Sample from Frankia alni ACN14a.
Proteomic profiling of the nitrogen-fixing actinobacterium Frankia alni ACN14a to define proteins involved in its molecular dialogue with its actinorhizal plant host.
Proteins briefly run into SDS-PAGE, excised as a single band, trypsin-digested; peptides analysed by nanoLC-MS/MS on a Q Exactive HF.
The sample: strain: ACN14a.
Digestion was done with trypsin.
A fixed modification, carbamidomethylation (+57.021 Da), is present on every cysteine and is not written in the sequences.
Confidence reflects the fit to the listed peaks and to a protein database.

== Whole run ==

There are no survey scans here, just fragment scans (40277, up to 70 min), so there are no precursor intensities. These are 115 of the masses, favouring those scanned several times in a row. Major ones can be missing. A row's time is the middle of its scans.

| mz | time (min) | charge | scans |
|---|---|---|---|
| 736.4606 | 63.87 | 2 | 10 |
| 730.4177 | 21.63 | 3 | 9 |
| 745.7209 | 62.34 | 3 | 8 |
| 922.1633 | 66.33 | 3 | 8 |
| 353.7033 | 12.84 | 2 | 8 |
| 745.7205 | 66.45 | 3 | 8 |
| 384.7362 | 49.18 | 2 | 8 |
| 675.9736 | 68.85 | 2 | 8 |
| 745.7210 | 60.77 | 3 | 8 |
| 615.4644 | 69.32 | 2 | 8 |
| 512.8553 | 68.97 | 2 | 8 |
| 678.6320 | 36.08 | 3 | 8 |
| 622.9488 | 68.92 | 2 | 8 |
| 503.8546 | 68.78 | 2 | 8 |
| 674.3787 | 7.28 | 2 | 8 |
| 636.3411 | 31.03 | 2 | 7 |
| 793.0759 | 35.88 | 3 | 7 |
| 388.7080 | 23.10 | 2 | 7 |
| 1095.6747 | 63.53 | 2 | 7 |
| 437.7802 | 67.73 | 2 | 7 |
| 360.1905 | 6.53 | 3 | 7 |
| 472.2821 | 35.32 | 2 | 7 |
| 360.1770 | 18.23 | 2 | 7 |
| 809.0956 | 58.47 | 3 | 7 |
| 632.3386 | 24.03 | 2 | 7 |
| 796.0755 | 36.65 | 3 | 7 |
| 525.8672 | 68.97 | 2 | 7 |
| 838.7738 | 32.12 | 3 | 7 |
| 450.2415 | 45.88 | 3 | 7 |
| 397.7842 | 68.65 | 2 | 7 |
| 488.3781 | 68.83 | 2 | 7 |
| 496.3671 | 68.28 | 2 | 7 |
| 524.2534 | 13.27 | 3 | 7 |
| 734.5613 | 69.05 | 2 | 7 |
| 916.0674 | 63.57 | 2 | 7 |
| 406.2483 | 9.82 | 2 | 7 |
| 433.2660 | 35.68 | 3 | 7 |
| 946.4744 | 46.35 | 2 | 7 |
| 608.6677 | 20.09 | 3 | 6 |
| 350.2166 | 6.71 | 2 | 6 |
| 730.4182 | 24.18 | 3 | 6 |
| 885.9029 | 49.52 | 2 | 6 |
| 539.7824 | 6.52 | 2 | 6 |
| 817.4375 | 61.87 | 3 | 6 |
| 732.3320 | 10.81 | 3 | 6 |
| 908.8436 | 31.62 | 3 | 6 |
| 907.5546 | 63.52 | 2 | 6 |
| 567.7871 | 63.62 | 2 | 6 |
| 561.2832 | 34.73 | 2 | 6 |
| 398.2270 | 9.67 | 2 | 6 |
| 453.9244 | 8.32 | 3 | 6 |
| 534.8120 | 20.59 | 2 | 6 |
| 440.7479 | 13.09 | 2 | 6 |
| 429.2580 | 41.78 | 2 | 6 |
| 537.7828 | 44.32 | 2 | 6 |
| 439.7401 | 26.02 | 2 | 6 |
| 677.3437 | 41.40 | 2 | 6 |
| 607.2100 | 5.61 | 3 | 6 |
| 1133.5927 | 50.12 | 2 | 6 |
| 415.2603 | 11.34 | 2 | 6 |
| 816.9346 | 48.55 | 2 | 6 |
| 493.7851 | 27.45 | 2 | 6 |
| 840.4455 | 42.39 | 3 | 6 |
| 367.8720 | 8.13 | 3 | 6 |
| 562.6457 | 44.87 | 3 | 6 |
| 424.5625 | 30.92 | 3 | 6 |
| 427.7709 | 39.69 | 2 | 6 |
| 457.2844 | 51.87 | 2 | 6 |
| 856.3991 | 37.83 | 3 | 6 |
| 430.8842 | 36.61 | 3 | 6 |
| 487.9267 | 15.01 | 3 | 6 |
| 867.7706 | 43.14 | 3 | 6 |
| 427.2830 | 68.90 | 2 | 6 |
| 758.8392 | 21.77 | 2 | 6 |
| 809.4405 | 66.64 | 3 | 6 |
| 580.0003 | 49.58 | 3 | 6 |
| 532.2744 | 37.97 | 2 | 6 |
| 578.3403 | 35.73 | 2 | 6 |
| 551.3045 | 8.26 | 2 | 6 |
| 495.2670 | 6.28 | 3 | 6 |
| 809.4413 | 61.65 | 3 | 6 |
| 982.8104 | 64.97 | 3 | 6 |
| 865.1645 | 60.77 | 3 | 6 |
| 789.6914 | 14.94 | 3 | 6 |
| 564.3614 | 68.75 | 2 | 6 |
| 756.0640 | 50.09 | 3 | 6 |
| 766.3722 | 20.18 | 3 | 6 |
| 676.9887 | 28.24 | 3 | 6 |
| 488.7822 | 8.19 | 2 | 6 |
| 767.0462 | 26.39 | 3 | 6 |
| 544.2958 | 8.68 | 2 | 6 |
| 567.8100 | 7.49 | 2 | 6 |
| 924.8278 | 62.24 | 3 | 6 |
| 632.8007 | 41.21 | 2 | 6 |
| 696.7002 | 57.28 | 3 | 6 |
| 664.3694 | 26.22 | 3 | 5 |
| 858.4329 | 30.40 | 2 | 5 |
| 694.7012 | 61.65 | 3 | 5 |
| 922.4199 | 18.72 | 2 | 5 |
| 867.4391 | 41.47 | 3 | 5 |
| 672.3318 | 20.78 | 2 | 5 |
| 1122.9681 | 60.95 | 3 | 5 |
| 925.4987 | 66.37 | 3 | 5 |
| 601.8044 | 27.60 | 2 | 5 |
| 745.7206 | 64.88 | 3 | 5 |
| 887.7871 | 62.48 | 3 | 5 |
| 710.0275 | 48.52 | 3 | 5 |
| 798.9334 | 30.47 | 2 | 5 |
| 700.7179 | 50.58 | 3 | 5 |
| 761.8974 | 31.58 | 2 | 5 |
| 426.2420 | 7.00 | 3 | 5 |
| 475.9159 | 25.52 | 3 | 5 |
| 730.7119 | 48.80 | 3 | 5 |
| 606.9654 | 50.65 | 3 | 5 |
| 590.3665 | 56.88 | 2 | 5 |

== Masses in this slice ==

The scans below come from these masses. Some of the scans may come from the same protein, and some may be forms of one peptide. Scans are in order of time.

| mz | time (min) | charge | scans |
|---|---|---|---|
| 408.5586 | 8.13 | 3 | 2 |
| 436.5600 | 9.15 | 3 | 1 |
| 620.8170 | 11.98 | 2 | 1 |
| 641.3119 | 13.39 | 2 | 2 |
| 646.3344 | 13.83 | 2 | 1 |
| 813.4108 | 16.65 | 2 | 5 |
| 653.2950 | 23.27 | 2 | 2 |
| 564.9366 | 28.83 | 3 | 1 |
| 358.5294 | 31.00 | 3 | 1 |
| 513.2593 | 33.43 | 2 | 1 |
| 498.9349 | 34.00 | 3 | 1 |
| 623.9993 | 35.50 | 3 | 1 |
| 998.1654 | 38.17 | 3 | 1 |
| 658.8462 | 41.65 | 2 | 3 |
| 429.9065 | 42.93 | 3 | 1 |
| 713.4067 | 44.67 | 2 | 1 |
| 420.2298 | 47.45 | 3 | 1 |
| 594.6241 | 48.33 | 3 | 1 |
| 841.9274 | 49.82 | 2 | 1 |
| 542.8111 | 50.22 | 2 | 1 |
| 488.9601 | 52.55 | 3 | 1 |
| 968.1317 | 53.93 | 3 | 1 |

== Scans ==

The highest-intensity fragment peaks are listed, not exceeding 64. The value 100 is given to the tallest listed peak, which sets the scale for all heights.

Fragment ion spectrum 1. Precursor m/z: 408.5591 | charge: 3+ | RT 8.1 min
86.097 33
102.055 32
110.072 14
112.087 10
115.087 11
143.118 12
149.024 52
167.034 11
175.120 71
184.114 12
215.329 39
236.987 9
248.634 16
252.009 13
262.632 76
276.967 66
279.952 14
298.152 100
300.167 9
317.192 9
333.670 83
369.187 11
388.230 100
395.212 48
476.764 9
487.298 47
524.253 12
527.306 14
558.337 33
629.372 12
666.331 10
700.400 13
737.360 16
Assignments: {"175.120": "y1 +R", "317.192": "y3 +AA", "388.230": "y4 +A", "487.298": "y5 +V", "558.337": "y6 +A", "629.372": "y7 +A", "700.400": "y8 +A", "395.212": "b3 +RTH", "524.253": "b4 +E", "262.632": "b4++", "298.152": "b5++ +A", "666.331": "b6 +A", "333.670": "b6++", "737.360": "b7 +A", "369.187": "b7++", "300.167": "y3-NH3", "102.055": "Imm-E", "110.072": "Imm-H", "112.087": "Imm-R-NH3"}
Peptide: RTHEAAAVAAAR 99%

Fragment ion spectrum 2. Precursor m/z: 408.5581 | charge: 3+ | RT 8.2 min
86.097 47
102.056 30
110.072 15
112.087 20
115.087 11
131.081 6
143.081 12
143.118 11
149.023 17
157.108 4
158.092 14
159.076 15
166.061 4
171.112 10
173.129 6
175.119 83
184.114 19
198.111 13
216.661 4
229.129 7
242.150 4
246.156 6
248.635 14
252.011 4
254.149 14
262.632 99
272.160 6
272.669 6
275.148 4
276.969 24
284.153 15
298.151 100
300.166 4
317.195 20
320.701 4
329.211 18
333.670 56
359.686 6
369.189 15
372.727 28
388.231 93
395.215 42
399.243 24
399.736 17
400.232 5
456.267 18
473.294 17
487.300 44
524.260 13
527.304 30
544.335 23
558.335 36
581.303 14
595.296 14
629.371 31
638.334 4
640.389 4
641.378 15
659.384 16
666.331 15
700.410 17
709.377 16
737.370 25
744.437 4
The same precursor as scan 1 and at about the same time. Recurring here: scan 1's b7++, y1, y3, y4, y5, y6, y7 and y8.
Assignments: {"175.119": "y1 +R", "246.156": "y2 +A", "317.195": "y3 +A", "388.231": "y4 +A", "487.300": "y5 +V", "558.335": "y6 +A", "629.371": "y7 +A", "700.410": "y8 +A", "395.215": "b3 +RTH", "198.111": "b3++", "524.260": "b4 +E", "262.632": "b4++", "595.296": "b5 +A", "298.151": "b5++", "666.331": "b6 +A", "333.670": "b6++", "737.370": "b7 +A", "369.189": "b7++", "157.108": "y1-H2O", "158.092": "y1-NH3", "229.129": "y2-NH3", "300.166": "y3-NH3", "638.334": "a6", "709.377": "a7", "115.087": "int(AA-CO)", "143.081": "int(AA)", "143.118": "int(AV-CO)", "171.112": "int(AV)", "242.150": "int(AAV)", "102.056": "Imm-E", "110.072": "Imm-H", "112.087": "Imm-R-NH3"}
Peptide: RTHEAAAVAAAR 99%

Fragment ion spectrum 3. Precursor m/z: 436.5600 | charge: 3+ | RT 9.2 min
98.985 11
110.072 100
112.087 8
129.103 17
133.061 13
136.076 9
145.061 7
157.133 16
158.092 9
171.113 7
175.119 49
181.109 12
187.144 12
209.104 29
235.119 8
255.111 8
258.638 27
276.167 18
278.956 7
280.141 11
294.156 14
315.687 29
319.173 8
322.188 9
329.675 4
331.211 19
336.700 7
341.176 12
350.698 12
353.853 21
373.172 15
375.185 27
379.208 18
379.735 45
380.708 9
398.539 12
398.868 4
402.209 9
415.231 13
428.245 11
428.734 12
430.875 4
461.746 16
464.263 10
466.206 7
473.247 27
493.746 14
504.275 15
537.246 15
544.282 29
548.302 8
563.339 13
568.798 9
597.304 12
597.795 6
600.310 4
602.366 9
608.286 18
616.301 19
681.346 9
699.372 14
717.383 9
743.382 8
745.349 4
Assignments: {"175.119": "y1 +R", "319.173": "y3 +SG", "466.206": "y4 +M[+15.9949]", "537.246": "y5 +A", "608.286": "y6 +A", "745.349": "y7 +H", "373.172": "y7++", "493.746": "y10++ +AAV", "375.185": "y11+++ +H", "597.795": "y12++ +A", "398.868": "y12+++", "322.188": "b3 +LAH", "464.263": "b5 +AA", "350.698": "b7++ +VH", "158.092": "y1-NH3", "402.209": "y4-CH4SO", "473.247": "y5-CH4SO", "544.282": "y6-CH4SO", "681.346": "y7-CH4SO", "341.176": "y7-CH4SO++", "461.746": "y10-CH4SO++", "157.133": "a2", "280.141": "int(AHA)", "379.208": "int(HAAV)", "110.072": "Imm-H", "112.087": "Imm-R-NH3"}
Peptide: LAHAAVHAAM[+15.9949]SGR 99%

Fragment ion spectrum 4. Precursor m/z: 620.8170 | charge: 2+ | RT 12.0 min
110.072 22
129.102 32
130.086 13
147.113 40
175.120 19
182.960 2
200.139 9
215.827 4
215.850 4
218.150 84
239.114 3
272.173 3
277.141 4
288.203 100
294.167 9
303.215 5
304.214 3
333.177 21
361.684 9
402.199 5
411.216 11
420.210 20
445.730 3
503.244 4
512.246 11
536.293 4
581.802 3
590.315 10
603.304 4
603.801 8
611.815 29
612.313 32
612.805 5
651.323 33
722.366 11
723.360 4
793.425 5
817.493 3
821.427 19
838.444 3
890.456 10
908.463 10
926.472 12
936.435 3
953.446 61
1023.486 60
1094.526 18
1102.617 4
Assignments: none made
Peptide: none found

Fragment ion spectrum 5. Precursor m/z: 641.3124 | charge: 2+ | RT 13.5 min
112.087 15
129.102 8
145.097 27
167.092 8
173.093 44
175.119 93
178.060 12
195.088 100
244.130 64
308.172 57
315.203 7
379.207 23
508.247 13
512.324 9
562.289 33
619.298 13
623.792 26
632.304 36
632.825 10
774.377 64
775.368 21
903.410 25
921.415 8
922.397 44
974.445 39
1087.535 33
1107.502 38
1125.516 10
Assignments: {"175.119": "y1 +R", "562.289": "y6", "774.377": "y8 +PD", "903.410": "y9 +E", "974.445": "y10 +A", "1087.535": "y11 +L", "195.088": "b2 +GH", "308.172": "b3 +L", "379.207": "b4 +A", "508.247": "b5 +E", "1107.502": "b12", "167.092": "a2", "632.304": "precursor-H2O++", "112.087": "Imm-R-NH3"}
Peptide: GHLAEPDGTSAAR 99%

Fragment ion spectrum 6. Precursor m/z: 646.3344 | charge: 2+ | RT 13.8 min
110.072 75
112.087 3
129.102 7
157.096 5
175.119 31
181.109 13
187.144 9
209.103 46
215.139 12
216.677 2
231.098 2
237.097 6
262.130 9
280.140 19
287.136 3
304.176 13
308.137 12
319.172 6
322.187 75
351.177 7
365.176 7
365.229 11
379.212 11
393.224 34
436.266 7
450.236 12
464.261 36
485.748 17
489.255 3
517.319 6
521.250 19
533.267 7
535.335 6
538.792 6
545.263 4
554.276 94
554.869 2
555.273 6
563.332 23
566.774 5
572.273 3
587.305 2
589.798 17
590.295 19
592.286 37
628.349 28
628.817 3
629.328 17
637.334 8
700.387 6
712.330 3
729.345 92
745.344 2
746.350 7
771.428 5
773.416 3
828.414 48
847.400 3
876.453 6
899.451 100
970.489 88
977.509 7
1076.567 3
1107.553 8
Compared with scan 3, the neutral mass is about 16.00 Da lighter. Recurring here: that scan's b3, b5, y1 and y3. Moved by the same mass, divided by the ion's charge: that scan's y5 to 521.250, y6 to 592.286, y7 to 729.345, y7++ to 365.176, y10++ to 485.748.
Assignments: {"175.119": "y1 +R", "319.172": "y3 +SG", "521.250": "y5 +AM", "592.286": "y6 +A", "729.345": "y7 +H", "365.176": "y7++", "828.414": "y8 +V", "899.451": "y9 +A", "970.489": "y10 +A", "485.748": "y10++", "1107.553": "y11 +H", "554.276": "y11++", "589.798": "y12++ +A", "322.187": "b3 +LAH", "393.224": "b4 +A", "464.261": "b5 +A", "563.332": "b6 +V", "700.387": "b7 +H", "771.428": "b8 +A", "304.176": "b3-H2O", "365.229": "a4", "436.266": "a5", "535.335": "a6", "637.334": "precursor-H2O++", "181.109": "int(AH-CO)", "209.103": "int(AH)", "280.140": "int(AHA)", "351.177": "int(AHAA)", "110.072": "Imm-H", "112.087": "Imm-R-NH3", "590.295": "y12++ iso1"}
Peptide: LAHAAVHAAMSGR 90%

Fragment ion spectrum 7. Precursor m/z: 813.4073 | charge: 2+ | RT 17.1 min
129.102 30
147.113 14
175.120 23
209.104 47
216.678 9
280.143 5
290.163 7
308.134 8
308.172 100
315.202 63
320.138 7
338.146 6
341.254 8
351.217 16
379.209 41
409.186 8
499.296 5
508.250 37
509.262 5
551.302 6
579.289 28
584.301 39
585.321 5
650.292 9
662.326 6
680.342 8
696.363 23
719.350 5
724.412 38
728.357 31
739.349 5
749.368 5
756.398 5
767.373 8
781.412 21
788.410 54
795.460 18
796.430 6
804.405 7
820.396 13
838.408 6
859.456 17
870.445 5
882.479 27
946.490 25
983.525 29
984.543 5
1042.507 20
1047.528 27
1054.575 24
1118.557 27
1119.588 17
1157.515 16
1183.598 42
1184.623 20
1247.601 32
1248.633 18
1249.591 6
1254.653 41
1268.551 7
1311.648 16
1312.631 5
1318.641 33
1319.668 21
Assignments: {"175.120": "y1 +R", "788.410": "y8", "859.456": "y9 +A", "946.490": "y10 +S", "1047.528": "y11 +T", "1118.557": "y12 +A", "1247.601": "y13 +E", "1318.641": "y14 +A", "728.357": "y15++ +H", "308.172": "b3 +VAH", "379.209": "b4 +A", "508.250": "b5 +E", "579.289": "b6 +A", "680.342": "b7 +T", "767.373": "b8 +S", "838.408": "b9 +A", "724.412": "y8-CH4SO", "882.479": "y10-CH4SO", "983.525": "y11-CH4SO", "1254.653": "y14-CH4SO", "719.350": "y15-H2O++", "290.163": "b3-H2O", "662.326": "b7-H2O", "749.368": "b8-H2O", "820.396": "b9-H2O", "351.217": "a4", "781.412": "precursor-CH4SO++", "804.405": "precursor-H2O++", "209.104": "int(AH)", "280.143": "int(AHA)", "320.138": "int(HAE-H2O)", "338.146": "int(HAE)", "409.186": "int(AHAE)"}
Peptide: VAHAEATSAPGGM[+15.9949]GVVR 99%

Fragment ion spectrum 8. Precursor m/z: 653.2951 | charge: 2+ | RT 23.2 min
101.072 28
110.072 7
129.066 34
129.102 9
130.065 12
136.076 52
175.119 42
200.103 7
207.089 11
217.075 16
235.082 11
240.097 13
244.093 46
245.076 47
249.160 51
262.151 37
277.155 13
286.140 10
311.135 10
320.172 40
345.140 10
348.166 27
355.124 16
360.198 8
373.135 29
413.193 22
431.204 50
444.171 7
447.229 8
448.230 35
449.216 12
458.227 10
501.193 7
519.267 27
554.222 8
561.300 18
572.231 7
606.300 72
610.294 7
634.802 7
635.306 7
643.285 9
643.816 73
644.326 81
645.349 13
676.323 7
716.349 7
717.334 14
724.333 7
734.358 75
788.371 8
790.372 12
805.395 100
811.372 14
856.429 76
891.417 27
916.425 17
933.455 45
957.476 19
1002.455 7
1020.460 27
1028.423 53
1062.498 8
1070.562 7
Assignments: {"175.119": "y1 +R", "561.300": "y5", "676.323": "y6 +D", "790.372": "y7 +N", "891.417": "y8 +T", "1020.460": "y9 +E", "286.140": "b3 +DGI", "1002.455": "y9-H2O"}
Peptide: DGIETNDGETVR 90%

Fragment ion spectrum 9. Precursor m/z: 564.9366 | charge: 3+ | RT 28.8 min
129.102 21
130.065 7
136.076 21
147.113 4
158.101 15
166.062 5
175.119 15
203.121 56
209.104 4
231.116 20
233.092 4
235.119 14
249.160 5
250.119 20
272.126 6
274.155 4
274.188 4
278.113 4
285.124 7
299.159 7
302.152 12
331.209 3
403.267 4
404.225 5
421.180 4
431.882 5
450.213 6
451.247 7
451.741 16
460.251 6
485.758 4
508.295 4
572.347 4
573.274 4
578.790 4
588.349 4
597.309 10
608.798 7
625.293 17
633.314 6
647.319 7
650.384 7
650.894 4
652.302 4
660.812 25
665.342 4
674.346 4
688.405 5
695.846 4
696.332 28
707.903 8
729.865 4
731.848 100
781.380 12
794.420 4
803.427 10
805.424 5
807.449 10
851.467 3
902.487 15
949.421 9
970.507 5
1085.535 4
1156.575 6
Assignments: {"175.119": "y1 +R", "450.213": "y4 +MGS", "949.421": "y8", "625.293": "y11++ +GSR", "660.812": "y12++ +A", "696.332": "y13++ +A", "731.848": "y14++ +A", "781.380": "y15++ +V", "231.116": "b2 +MV", "302.152": "b3 +A", "652.302": "y12-NH3++", "203.121": "a2"}
Peptide: MVAAAGSRPCLEMGSR 99%

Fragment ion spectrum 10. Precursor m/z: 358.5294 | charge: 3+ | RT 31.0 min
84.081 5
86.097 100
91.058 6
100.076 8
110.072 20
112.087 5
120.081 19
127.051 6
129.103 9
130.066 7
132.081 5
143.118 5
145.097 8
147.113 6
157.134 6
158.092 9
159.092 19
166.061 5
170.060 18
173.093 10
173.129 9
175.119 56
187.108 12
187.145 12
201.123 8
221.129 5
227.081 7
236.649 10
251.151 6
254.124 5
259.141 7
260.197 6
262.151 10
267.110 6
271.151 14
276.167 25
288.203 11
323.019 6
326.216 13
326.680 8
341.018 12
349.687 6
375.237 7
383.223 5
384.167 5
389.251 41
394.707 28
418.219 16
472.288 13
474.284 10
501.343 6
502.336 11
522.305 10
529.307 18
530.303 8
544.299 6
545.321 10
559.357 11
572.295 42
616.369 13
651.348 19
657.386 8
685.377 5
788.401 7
Assignments: {"175.119": "y1 +R", "262.151": "y2 +S", "375.237": "y3 +L", "522.305": "y4 +F", "651.348": "y5 +E", "788.401": "y6 +H", "394.707": "y6++", "173.093": "b2 +AT", "158.092": "y1-NH3", "145.097": "a2", "86.097": "Imm-L/I", "110.072": "Imm-H", "112.087": "Imm-R-NH3", "120.081": "Imm-F"}
Peptide: ATIHEFLSR 99%

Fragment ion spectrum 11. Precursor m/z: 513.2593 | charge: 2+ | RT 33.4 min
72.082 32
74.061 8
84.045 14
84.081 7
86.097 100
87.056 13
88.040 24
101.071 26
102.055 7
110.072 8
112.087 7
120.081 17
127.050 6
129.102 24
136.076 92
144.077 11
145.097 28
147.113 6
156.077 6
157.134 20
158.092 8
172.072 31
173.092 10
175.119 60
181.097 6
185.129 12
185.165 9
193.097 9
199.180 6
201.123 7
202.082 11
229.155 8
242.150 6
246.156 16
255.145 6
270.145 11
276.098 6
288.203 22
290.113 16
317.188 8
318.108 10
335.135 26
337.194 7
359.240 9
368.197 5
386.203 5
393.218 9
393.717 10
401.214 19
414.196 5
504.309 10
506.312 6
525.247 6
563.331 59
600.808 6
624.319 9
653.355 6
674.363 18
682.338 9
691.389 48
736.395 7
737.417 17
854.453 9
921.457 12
Assignments: {"175.119": "y1 +R", "246.156": "y2 +A", "359.240": "y3 +I", "506.312": "y4 +F", "563.331": "y5 +G", "691.389": "y6 +Q", "854.453": "y7 +Y", "172.072": "b2 +NG", "335.135": "b3 +Y", "158.092": "y1-NH3", "674.363": "y6-NH3", "318.108": "b3-NH3", "87.056": "a1", "144.077": "a2", "157.134": "int(IA-CO)", "185.129": "int(IA)", "84.045": "Imm-Q-NH3", "86.097": "Imm-L/I", "101.071": "Imm-Q", "112.087": "Imm-R-NH3", "120.081": "Imm-F", "136.076": "Imm-Y"}
Peptide: NGYQGFIAR 90%

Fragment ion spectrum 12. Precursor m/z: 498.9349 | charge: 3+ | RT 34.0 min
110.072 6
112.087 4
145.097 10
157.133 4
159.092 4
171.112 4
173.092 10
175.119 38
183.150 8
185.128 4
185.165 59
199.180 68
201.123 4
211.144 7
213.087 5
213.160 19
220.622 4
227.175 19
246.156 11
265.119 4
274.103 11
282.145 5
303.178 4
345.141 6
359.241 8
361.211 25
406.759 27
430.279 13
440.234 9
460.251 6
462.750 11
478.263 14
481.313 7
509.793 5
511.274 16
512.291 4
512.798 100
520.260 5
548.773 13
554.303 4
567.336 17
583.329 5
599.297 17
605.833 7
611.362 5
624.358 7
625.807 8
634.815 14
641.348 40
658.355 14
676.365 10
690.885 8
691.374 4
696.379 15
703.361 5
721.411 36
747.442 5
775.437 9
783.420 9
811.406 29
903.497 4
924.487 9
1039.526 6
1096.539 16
Assignments: {"175.119": "y1 +R", "246.156": "y2 +A", "359.241": "y3 +I", "430.279": "y4 +A", "567.336": "y5 +H", "696.379": "y6 +E", "811.406": "y7 +D", "924.487": "y8 +L", "462.750": "y8++", "1039.526": "y9 +D", "520.260": "y9++", "1096.539": "y10 +G", "548.773": "y10++", "599.297": "y11++ +T", "634.815": "y12++ +A", "227.175": "b2 +II", "625.807": "y12-H2O++", "199.180": "a2", "274.103": "int(TGD)", "345.141": "int(ATGD)", "110.072": "Imm-H", "112.087": "Imm-R-NH3"}
Peptide: IIATGDLDEHAIAR 99%

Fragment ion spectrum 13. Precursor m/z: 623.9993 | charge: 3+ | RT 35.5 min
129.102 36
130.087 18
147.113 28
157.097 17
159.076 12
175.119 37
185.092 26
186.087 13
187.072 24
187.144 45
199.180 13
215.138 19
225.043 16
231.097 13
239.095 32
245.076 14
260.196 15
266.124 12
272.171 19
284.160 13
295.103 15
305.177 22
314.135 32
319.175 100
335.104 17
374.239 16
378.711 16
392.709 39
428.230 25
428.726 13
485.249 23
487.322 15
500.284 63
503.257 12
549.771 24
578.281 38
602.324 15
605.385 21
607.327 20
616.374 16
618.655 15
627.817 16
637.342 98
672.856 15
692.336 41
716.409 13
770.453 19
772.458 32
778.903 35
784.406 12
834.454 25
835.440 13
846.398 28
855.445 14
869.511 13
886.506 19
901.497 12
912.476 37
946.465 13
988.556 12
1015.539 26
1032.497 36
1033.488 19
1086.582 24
Assignments: {"147.113": "y1 +K", "260.196": "y2 +L", "374.239": "y3 +N", "487.322": "y4 +L", "616.374": "y5 +E", "772.458": "y7 +GV", "901.497": "y8 +E", "1015.539": "y9 +N", "1086.582": "y10 +A", "500.284": "b4", "637.342": "b5 +H", "319.175": "b5++", "784.406": "b6 +F", "392.709": "b6++", "855.445": "b7 +A", "428.230": "b7++", "485.249": "b8++ +N", "549.771": "b9++ +E", "578.281": "b10++ +G", "627.817": "b11++ +V", "692.336": "b12++ +E", "129.102": "y1-H2O", "130.087": "y1-NH3", "157.097": "int(GV)", "159.076": "int(EG-CO)", "186.087": "int(AN)", "187.072": "int(EG)", "187.144": "int(IT-CO)", "215.138": "int(IT)", "231.097": "int(TE)"}
Peptide: RITEHFANEGVELNLK 99%

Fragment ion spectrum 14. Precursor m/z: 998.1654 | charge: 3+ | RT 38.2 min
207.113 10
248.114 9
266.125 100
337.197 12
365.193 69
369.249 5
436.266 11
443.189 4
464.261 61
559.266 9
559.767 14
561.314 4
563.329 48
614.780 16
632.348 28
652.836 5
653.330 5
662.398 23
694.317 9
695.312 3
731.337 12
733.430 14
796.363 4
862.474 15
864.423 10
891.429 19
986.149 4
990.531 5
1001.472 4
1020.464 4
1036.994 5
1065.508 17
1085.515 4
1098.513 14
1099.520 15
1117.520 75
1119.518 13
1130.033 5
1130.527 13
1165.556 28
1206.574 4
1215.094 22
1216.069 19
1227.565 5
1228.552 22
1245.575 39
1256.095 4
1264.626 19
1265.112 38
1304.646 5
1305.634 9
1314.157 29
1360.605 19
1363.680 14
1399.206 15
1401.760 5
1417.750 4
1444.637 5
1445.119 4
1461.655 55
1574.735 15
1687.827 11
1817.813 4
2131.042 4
Assignments: {"561.314": "y5", "632.348": "y6 +A", "891.429": "y9 +GSD", "1020.464": "y10 +E", "1117.520": "y11 +P", "559.266": "y11++", "1245.575": "y12 +Q", "1360.605": "y13 +D", "1461.655": "y14 +T", "731.337": "y14++", "1574.735": "y15 +I", "1687.827": "y16 +L", "1001.472": "y19++ +GQE", "1036.994": "y20++ +A", "1065.508": "y21++ +G", "1130.033": "y22++ +E", "1165.556": "y23++ +A", "1215.094": "y24++ +V", "1264.626": "y25++ +V", "1314.157": "y26++ +V", "1363.680": "y27++ +V", "1399.206": "y28++ +A", "266.125": "b3 +GHA", "365.193": "b4 +V", "464.261": "b5 +V", "563.329": "b6 +V", "662.398": "b7 +V", "733.430": "b8 +A", "862.474": "b9 +E", "990.531": "b11 +GA", "1304.646": "b14 +GQE", "652.836": "b14++", "1417.750": "b15 +L", "1216.069": "b25++", "1099.520": "y11-H2O", "1227.565": "y12-H2O", "1228.552": "y12-NH3", "614.780": "y12-NH3++", "1444.637": "y14-NH3", "1206.574": "y24-NH3++", "1256.095": "y25-NH3++", "1305.634": "y26-NH3++", "248.114": "b3-H2O", "337.197": "a4", "436.266": "a5", "369.249": "int(AVVV)", "559.767": "y11++ iso1", "1130.527": "y22++ iso1"}
Peptide: GHAVVVVAEGAGQELITDQPEGSDASGNRK selected as M+1 99%

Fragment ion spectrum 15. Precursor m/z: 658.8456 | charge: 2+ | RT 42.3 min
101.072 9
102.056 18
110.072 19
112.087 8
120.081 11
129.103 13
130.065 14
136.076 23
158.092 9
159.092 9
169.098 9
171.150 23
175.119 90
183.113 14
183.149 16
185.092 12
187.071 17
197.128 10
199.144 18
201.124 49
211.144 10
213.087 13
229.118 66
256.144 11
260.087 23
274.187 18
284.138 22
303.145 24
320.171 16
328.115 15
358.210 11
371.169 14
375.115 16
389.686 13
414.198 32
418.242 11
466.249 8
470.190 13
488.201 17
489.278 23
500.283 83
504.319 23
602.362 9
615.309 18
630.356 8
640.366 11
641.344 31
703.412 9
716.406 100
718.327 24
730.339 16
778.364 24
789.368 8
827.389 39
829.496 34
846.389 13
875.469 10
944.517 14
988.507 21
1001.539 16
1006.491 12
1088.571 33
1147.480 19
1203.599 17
Assignments: {"175.119": "y1 +R", "418.242": "y4 +TAA", "489.278": "y5 +A", "602.362": "y6 +L", "716.406": "y8 +GG", "829.496": "y9 +L", "944.517": "y10 +D", "1001.539": "y11 +G", "1088.571": "y12 +S", "1203.599": "y13 +D", "229.118": "b2 +ID", "488.201": "b5 +SGD", "158.092": "y1-NH3", "470.190": "b5-H2O", "201.124": "a2", "260.087": "int(DSG)", "375.115": "int(DSGD)", "112.087": "Imm-R-NH3"}
Peptide: IDSGDLGGLATAAR 99%

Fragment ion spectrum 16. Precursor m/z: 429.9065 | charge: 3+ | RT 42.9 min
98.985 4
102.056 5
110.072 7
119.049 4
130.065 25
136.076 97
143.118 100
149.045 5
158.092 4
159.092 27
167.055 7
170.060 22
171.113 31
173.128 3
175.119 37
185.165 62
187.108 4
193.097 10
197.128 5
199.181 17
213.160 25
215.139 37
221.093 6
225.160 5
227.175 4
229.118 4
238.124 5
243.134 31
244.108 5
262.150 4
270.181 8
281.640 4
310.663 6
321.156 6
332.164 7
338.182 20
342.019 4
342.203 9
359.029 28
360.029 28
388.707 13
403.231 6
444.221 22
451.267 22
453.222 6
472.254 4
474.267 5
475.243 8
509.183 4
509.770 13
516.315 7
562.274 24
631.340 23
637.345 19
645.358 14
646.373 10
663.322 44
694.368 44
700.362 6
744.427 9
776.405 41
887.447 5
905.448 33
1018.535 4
Assignments: {"175.119": "y1 +R", "338.182": "y2 +Y", "475.243": "y3 +H", "238.124": "y3++", "562.274": "y4 +S", "281.640": "y4++", "663.322": "y5 +T", "332.164": "y5++", "776.405": "y6 +L", "388.707": "y6++", "905.448": "y7 +E", "1018.535": "y8 +L", "509.770": "y8++", "171.113": "b2 +GL", "270.181": "b3 +V", "158.092": "y1-NH3", "321.156": "y2-NH3", "444.221": "y7-H2O++", "143.118": "a2", "185.165": "int(LV-CO)", "197.128": "int(LT-H2O)", "213.160": "int(LV)", "215.139": "int(LT)", "243.134": "int(LE)", "102.056": "Imm-E", "110.072": "Imm-H", "136.076": "Imm-Y"}
Peptide: GLVLELTSHYR 99%
Another precursor seems to contribute: LLDLVER (2+), giving b2 227.175, b3 342.203, y3 403.231, y4 516.315, y5 631.340, y6 744.427

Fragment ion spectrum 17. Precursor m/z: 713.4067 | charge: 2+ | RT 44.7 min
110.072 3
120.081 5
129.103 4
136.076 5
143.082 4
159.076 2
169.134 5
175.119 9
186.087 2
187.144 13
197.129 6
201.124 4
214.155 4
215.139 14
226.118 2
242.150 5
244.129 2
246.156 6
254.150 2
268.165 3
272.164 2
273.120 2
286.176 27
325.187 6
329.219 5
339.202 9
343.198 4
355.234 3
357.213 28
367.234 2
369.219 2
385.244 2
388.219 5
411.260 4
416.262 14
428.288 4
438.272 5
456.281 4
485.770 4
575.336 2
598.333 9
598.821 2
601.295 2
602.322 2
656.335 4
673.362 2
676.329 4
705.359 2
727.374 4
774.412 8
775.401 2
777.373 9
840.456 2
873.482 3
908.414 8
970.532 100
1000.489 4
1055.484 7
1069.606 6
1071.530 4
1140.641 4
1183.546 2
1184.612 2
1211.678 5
Assignments: {"175.119": "y1 +R", "416.262": "y4 +AGI", "602.322": "y6 +AD", "673.362": "y7 +A", "774.412": "y8 +T", "873.482": "y9 +V", "970.532": "y10 +P", "485.770": "y10++", "1069.606": "y11 +V", "1140.641": "y12 +A", "1211.678": "y13 +A", "215.139": "b2 +TL", "286.176": "b3 +A", "357.213": "b4 +A", "456.281": "b5 +V", "656.335": "y7-NH3", "197.129": "b2-H2O", "268.165": "b3-H2O", "339.202": "b4-H2O", "438.272": "b5-H2O", "187.144": "a2", "329.219": "a4", "428.288": "a5", "143.082": "int(AA)", "201.124": "int(VT)", "226.118": "int(TAA-H2O)", "242.150": "int(AAV)", "244.129": "int(TAA)", "343.198": "int(VTAA)", "355.234": "int(LAAV)", "367.234": "int(AVPV)"}
Peptide: TLAAVPVTAADAGIR 99%

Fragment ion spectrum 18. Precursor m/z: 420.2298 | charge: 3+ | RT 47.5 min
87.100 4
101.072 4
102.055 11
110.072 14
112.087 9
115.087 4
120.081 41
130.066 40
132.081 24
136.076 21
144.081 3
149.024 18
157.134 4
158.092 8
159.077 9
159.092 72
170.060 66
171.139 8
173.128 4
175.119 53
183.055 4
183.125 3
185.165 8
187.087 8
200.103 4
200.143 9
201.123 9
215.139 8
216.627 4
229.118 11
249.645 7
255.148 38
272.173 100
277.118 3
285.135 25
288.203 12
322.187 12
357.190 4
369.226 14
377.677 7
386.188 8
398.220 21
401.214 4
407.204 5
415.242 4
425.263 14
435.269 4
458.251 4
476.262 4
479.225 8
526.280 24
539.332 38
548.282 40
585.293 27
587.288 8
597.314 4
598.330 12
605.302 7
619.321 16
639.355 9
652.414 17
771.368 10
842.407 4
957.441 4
Assignments: {"175.119": "y1 +R", "272.173": "y2 +P", "401.214": "y3 +E", "548.282": "y4 +F", "619.321": "y5 +A", "285.135": "b2 +FH", "398.220": "b3 +I", "526.280": "b4 +Q", "639.355": "b5 +L", "158.092": "y1-NH3", "255.148": "y2-NH3", "101.072": "Imm-Q", "102.055": "Imm-E", "110.072": "Imm-H", "112.087": "Imm-R-NH3", "120.081": "Imm-F"}
Peptide: FHIQLAFEPR selected as M+1 99%

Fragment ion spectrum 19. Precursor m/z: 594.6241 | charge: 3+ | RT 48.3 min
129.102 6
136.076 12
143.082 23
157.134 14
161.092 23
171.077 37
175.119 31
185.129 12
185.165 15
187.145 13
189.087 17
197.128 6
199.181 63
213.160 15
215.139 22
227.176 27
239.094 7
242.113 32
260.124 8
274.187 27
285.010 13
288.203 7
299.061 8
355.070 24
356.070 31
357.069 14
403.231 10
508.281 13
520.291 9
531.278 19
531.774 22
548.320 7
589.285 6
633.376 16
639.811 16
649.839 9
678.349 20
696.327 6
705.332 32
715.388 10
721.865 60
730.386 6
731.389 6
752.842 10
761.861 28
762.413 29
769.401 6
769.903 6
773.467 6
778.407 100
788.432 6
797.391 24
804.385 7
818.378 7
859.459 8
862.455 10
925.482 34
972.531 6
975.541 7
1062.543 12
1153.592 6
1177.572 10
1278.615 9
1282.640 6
Assignments: {"175.119": "y1 +R", "288.203": "y2 +L", "520.291": "y4 +TM", "633.376": "y5 +L", "762.413": "y6 +E", "925.482": "y7 +Y", "1062.543": "y8 +H", "531.774": "y8++", "1177.572": "y9 +D", "589.285": "y9++", "1278.615": "y10 +T", "639.811": "y10++", "705.332": "y11++ +M", "797.391": "y13++ +AL", "189.087": "b2 +ST", "260.124": "b3 +A", "696.327": "y11-H2O++", "171.077": "b2-H2O", "242.113": "b3-H2O", "161.092": "a2", "136.076": "Imm-Y"}
Peptide: STALMTDHYELTMLR 99%

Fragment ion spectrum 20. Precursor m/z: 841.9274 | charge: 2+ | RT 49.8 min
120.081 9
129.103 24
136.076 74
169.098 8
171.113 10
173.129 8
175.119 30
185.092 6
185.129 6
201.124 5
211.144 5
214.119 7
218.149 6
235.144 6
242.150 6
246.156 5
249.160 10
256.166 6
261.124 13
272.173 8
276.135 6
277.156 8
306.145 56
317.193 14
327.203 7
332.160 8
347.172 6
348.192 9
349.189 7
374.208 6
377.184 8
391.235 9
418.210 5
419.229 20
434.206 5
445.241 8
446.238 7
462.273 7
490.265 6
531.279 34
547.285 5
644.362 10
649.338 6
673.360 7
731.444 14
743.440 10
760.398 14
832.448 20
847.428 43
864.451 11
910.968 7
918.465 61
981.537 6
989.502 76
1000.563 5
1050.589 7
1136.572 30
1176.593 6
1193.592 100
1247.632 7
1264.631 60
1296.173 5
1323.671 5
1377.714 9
Assignments: {"175.119": "y1 +R", "246.156": "y2 +A", "317.193": "y3 +A", "446.238": "y4 +E", "673.360": "y6 +NL", "760.398": "y7 +S", "847.428": "y8 +S", "918.465": "y9 +A", "989.502": "y10 +A", "1136.572": "y11 +F", "1193.592": "y12 +G", "1264.631": "y13 +A", "1377.714": "y14 +L", "306.145": "b3 +AAY", "419.229": "b4 +L", "490.265": "b5 +A", "547.285": "b6 +G", "391.235": "a4", "462.273": "a5", "185.129": "int(LA)", "242.150": "int(LAG)", "249.160": "int(YL-CO)", "276.135": "int(AGF)", "277.156": "int(YL)", "347.172": "int(AGFA)", "348.192": "int(AYL)", "377.184": "int(FAAS)", "120.081": "Imm-F", "136.076": "Imm-Y"}
Peptide: AAYLAGFAASSNLEAAR 99%

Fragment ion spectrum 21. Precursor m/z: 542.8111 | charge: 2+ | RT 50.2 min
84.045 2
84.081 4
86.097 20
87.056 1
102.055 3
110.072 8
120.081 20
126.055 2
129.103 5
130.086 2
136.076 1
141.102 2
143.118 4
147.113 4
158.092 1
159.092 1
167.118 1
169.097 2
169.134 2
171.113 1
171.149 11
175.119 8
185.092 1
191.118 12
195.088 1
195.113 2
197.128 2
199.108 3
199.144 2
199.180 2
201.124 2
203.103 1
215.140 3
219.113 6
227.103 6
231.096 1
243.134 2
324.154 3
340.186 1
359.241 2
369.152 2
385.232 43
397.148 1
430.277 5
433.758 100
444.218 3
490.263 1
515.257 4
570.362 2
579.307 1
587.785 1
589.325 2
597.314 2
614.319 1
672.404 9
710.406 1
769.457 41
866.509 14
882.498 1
Assignments: {"175.119": "y1 +R", "359.241": "y3 +AL", "430.277": "y4 +A", "672.404": "y6 +EL", "769.457": "y7 +P", "385.232": "y7++", "866.509": "y8 +P", "433.758": "y8++", "219.113": "b2 +FA", "158.092": "y1-NH3", "191.118": "a2", "141.102": "int(AP-CO)", "167.118": "int(PP-CO)", "169.097": "int(AP)", "195.113": "int(PP)", "199.108": "int(PE-CO)", "215.140": "int(EL-CO)", "227.103": "int(PE)", "243.134": "int(EL)", "324.154": "int(PPE)", "340.186": "int(PEL)", "84.045": "Imm-E-H2O", "86.097": "Imm-L/I", "102.055": "Imm-E", "120.081": "Imm-F"}
Peptide: FAPPELAALR 99%

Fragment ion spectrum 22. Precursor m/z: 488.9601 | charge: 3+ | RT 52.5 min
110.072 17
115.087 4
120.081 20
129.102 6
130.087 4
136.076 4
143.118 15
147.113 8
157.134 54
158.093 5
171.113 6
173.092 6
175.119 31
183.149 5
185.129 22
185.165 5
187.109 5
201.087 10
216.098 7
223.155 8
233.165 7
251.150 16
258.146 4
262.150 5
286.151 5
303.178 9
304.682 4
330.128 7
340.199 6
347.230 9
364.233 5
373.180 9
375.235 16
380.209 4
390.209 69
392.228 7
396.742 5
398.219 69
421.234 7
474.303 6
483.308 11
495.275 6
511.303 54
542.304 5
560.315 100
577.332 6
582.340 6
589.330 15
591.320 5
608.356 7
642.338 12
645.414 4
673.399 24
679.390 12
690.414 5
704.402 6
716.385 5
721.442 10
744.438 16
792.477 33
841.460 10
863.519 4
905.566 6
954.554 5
Assignments: {"175.119": "y1 +R", "303.178": "y2 +Q", "390.209": "y3 +S", "560.315": "y5 +AV", "673.399": "y6 +L", "744.438": "y7 +A", "398.219": "b3 +FIH", "511.303": "b4 +I", "608.356": "b5 +P", "304.682": "b5++", "721.442": "b6 +I", "792.477": "b7 +A", "396.742": "b7++", "905.566": "b8 +L", "158.093": "y1-NH3", "286.151": "y2-NH3", "373.180": "y3-NH3", "542.304": "y5-H2O", "380.209": "b3-H2O", "233.165": "a2", "483.308": "a4", "143.118": "int(AV-CO)", "157.134": "int(IA-CO)", "171.113": "int(AV)", "185.129": "int(IA)", "187.109": "int(VS)", "216.098": "int(SQ)", "223.155": "int(IH-CO)", "251.150": "int(IH)", "258.146": "int(AVS)", "364.233": "int(IHI)", "110.072": "Imm-H", "120.081": "Imm-F"}
Peptide: FIHIPIALAVSQR 99%

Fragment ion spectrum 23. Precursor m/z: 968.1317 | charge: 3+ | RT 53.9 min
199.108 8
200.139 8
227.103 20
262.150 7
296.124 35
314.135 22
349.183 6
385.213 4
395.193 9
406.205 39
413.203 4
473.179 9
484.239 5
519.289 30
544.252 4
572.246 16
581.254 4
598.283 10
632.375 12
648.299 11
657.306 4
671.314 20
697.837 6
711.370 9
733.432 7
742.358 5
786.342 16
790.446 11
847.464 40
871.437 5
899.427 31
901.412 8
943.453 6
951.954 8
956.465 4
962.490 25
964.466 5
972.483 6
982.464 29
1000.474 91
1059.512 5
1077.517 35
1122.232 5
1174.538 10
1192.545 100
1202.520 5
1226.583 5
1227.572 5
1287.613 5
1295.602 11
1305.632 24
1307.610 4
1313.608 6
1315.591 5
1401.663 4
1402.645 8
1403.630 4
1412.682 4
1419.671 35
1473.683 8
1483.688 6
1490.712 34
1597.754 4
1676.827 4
Assignments: {"262.150": "y2 +SR", "349.183": "y3 +S", "406.205": "y4 +G", "519.289": "y5 +L", "632.375": "y6 +I", "790.446": "y8 +GT", "847.464": "y9 +G", "962.490": "y10 +D", "1077.517": "y11 +D", "1192.545": "y12 +D", "1305.632": "y13 +I", "1419.671": "y14 +N", "1490.712": "y15 +A", "1676.827": "y17 +SV", "951.954": "y19++ +PE", "473.179": "b4", "572.246": "b5 +V", "671.314": "b6 +V", "786.342": "b7 +D", "899.427": "b8 +L", "1000.474": "b9 +T", "1226.583": "b11 +PE", "1313.608": "b12 +S", "657.306": "b12++", "1412.682": "b13 +V", "742.358": "b14++ +A", "1597.754": "b15 +N", "1059.512": "y11-H2O", "1174.538": "y12-H2O", "1287.613": "y13-H2O", "1401.663": "y14-H2O", "1402.645": "y14-NH3", "1473.683": "y15-NH3", "943.453": "y19-NH3++", "982.464": "b9-H2O", "1295.602": "b12-H2O", "648.299": "b12-H2O++", "697.837": "b13-H2O++", "544.252": "a5", "871.437": "a8", "972.483": "a9", "199.108": "int(TP)", "227.103": "int(PE)", "296.124": "int(PES-H2O)", "314.135": "int(PES)", "413.203": "int(PESV)", "484.239": "int(PESVA)", "598.283": "int(PESVAN)"}
Peptide: YGHDVVDLTPESVANIDDDGGTILGSSR 99%

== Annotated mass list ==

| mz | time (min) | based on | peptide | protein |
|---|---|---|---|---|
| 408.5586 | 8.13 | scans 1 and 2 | RTHEAAAVAAAR | Nicotinate phosphoribosyltransferase (Q0RQM5) |
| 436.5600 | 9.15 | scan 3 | LAHAAVHAAM[+15.9949]SGR | pfkA |
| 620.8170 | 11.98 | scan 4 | unknown | - |
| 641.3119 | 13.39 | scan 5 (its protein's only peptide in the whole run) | GHLAEPDGTSAAR | Membrane protein (Q0RAR2) (rests on one peptide) |
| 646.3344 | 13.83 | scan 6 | LAHAAVHAAMSGR | pfkA |
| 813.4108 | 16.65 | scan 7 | VAHAEATSAPGGM[+15.9949]GVVR | pfkA |
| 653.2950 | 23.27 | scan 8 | DGIETNDGETVR | TetR-family transcriptional regulator (Q0RMZ7) |
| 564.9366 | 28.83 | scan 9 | MVAAAGSRPCLEMGSR | Nicotinate phosphoribosyltransferase (Q0RQM5) |
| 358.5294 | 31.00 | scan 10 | ATIHEFLSR | TetR-family transcriptional regulator (Q0RMZ7) |
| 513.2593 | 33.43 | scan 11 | NGYQGFIAR | pfkA |
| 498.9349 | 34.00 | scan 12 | IIATGDLDEHAIAR | Nicotinate phosphoribosyltransferase (Q0RQM5) |
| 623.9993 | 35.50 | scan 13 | RITEHFANEGVELNLK | pfkA |
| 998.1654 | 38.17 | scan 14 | GHAVVVVAEGAGQELITDQPEGSDASGNRK selected as M+1 | pfkA |
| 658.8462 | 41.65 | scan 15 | IDSGDLGGLATAAR | Nicotinate phosphoribosyltransferase (Q0RQM5) |
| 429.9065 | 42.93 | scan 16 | GLVLELTSHYR | pfkA |
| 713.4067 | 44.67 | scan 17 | TLAAVPVTAADAGIR | Nicotinate phosphoribosyltransferase (Q0RQM5) |
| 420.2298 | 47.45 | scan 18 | FHIQLAFEPR selected as M+1 | TetR-family transcriptional regulator (Q0RMZ7) |
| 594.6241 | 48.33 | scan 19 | STALMTDHYELTMLR | Nicotinate phosphoribosyltransferase (Q0RQM5) |
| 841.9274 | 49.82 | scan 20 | AAYLAGFAASSNLEAAR | Nicotinate phosphoribosyltransferase (Q0RQM5) |
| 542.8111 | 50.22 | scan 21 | FAPPELAALR | Nicotinate phosphoribosyltransferase (Q0RQM5) |
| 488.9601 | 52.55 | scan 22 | FIHIPIALAVSQR | pfkA |
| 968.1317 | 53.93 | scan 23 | YGHDVVDLTPESVANIDDDGGTILGSSR | pfkA |

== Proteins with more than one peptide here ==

- Scans 1, 2, 9, 12, 15, 17, 19, 20 and 21: 8 peptides of Nicotinate phosphoribosyltransferase (FRAAL1493, Q0RQM5). These scans cover residues 18-32, 77-86, 157-201, 266-279, 292-305 and 442-456 of its 522 residues.
- Scans 3, 6, 7, 11, 13, 14, 16, 22 and 23: 8 peptides of ATP-dependent 6-phosphofructokinase (pfkA, Q0RHK8). These scans cover residues 75-85, 94-130, 211-227, 277-306, 317-332, 356-368 and 380-392 of its 416 residues.
- Scans 8, 10 and 18: 3 peptides of TetR-family transcriptional regulator (FRAAL2450, Q0RMZ7). These scans cover residues 71-80 and 152-172 of its 187 residues.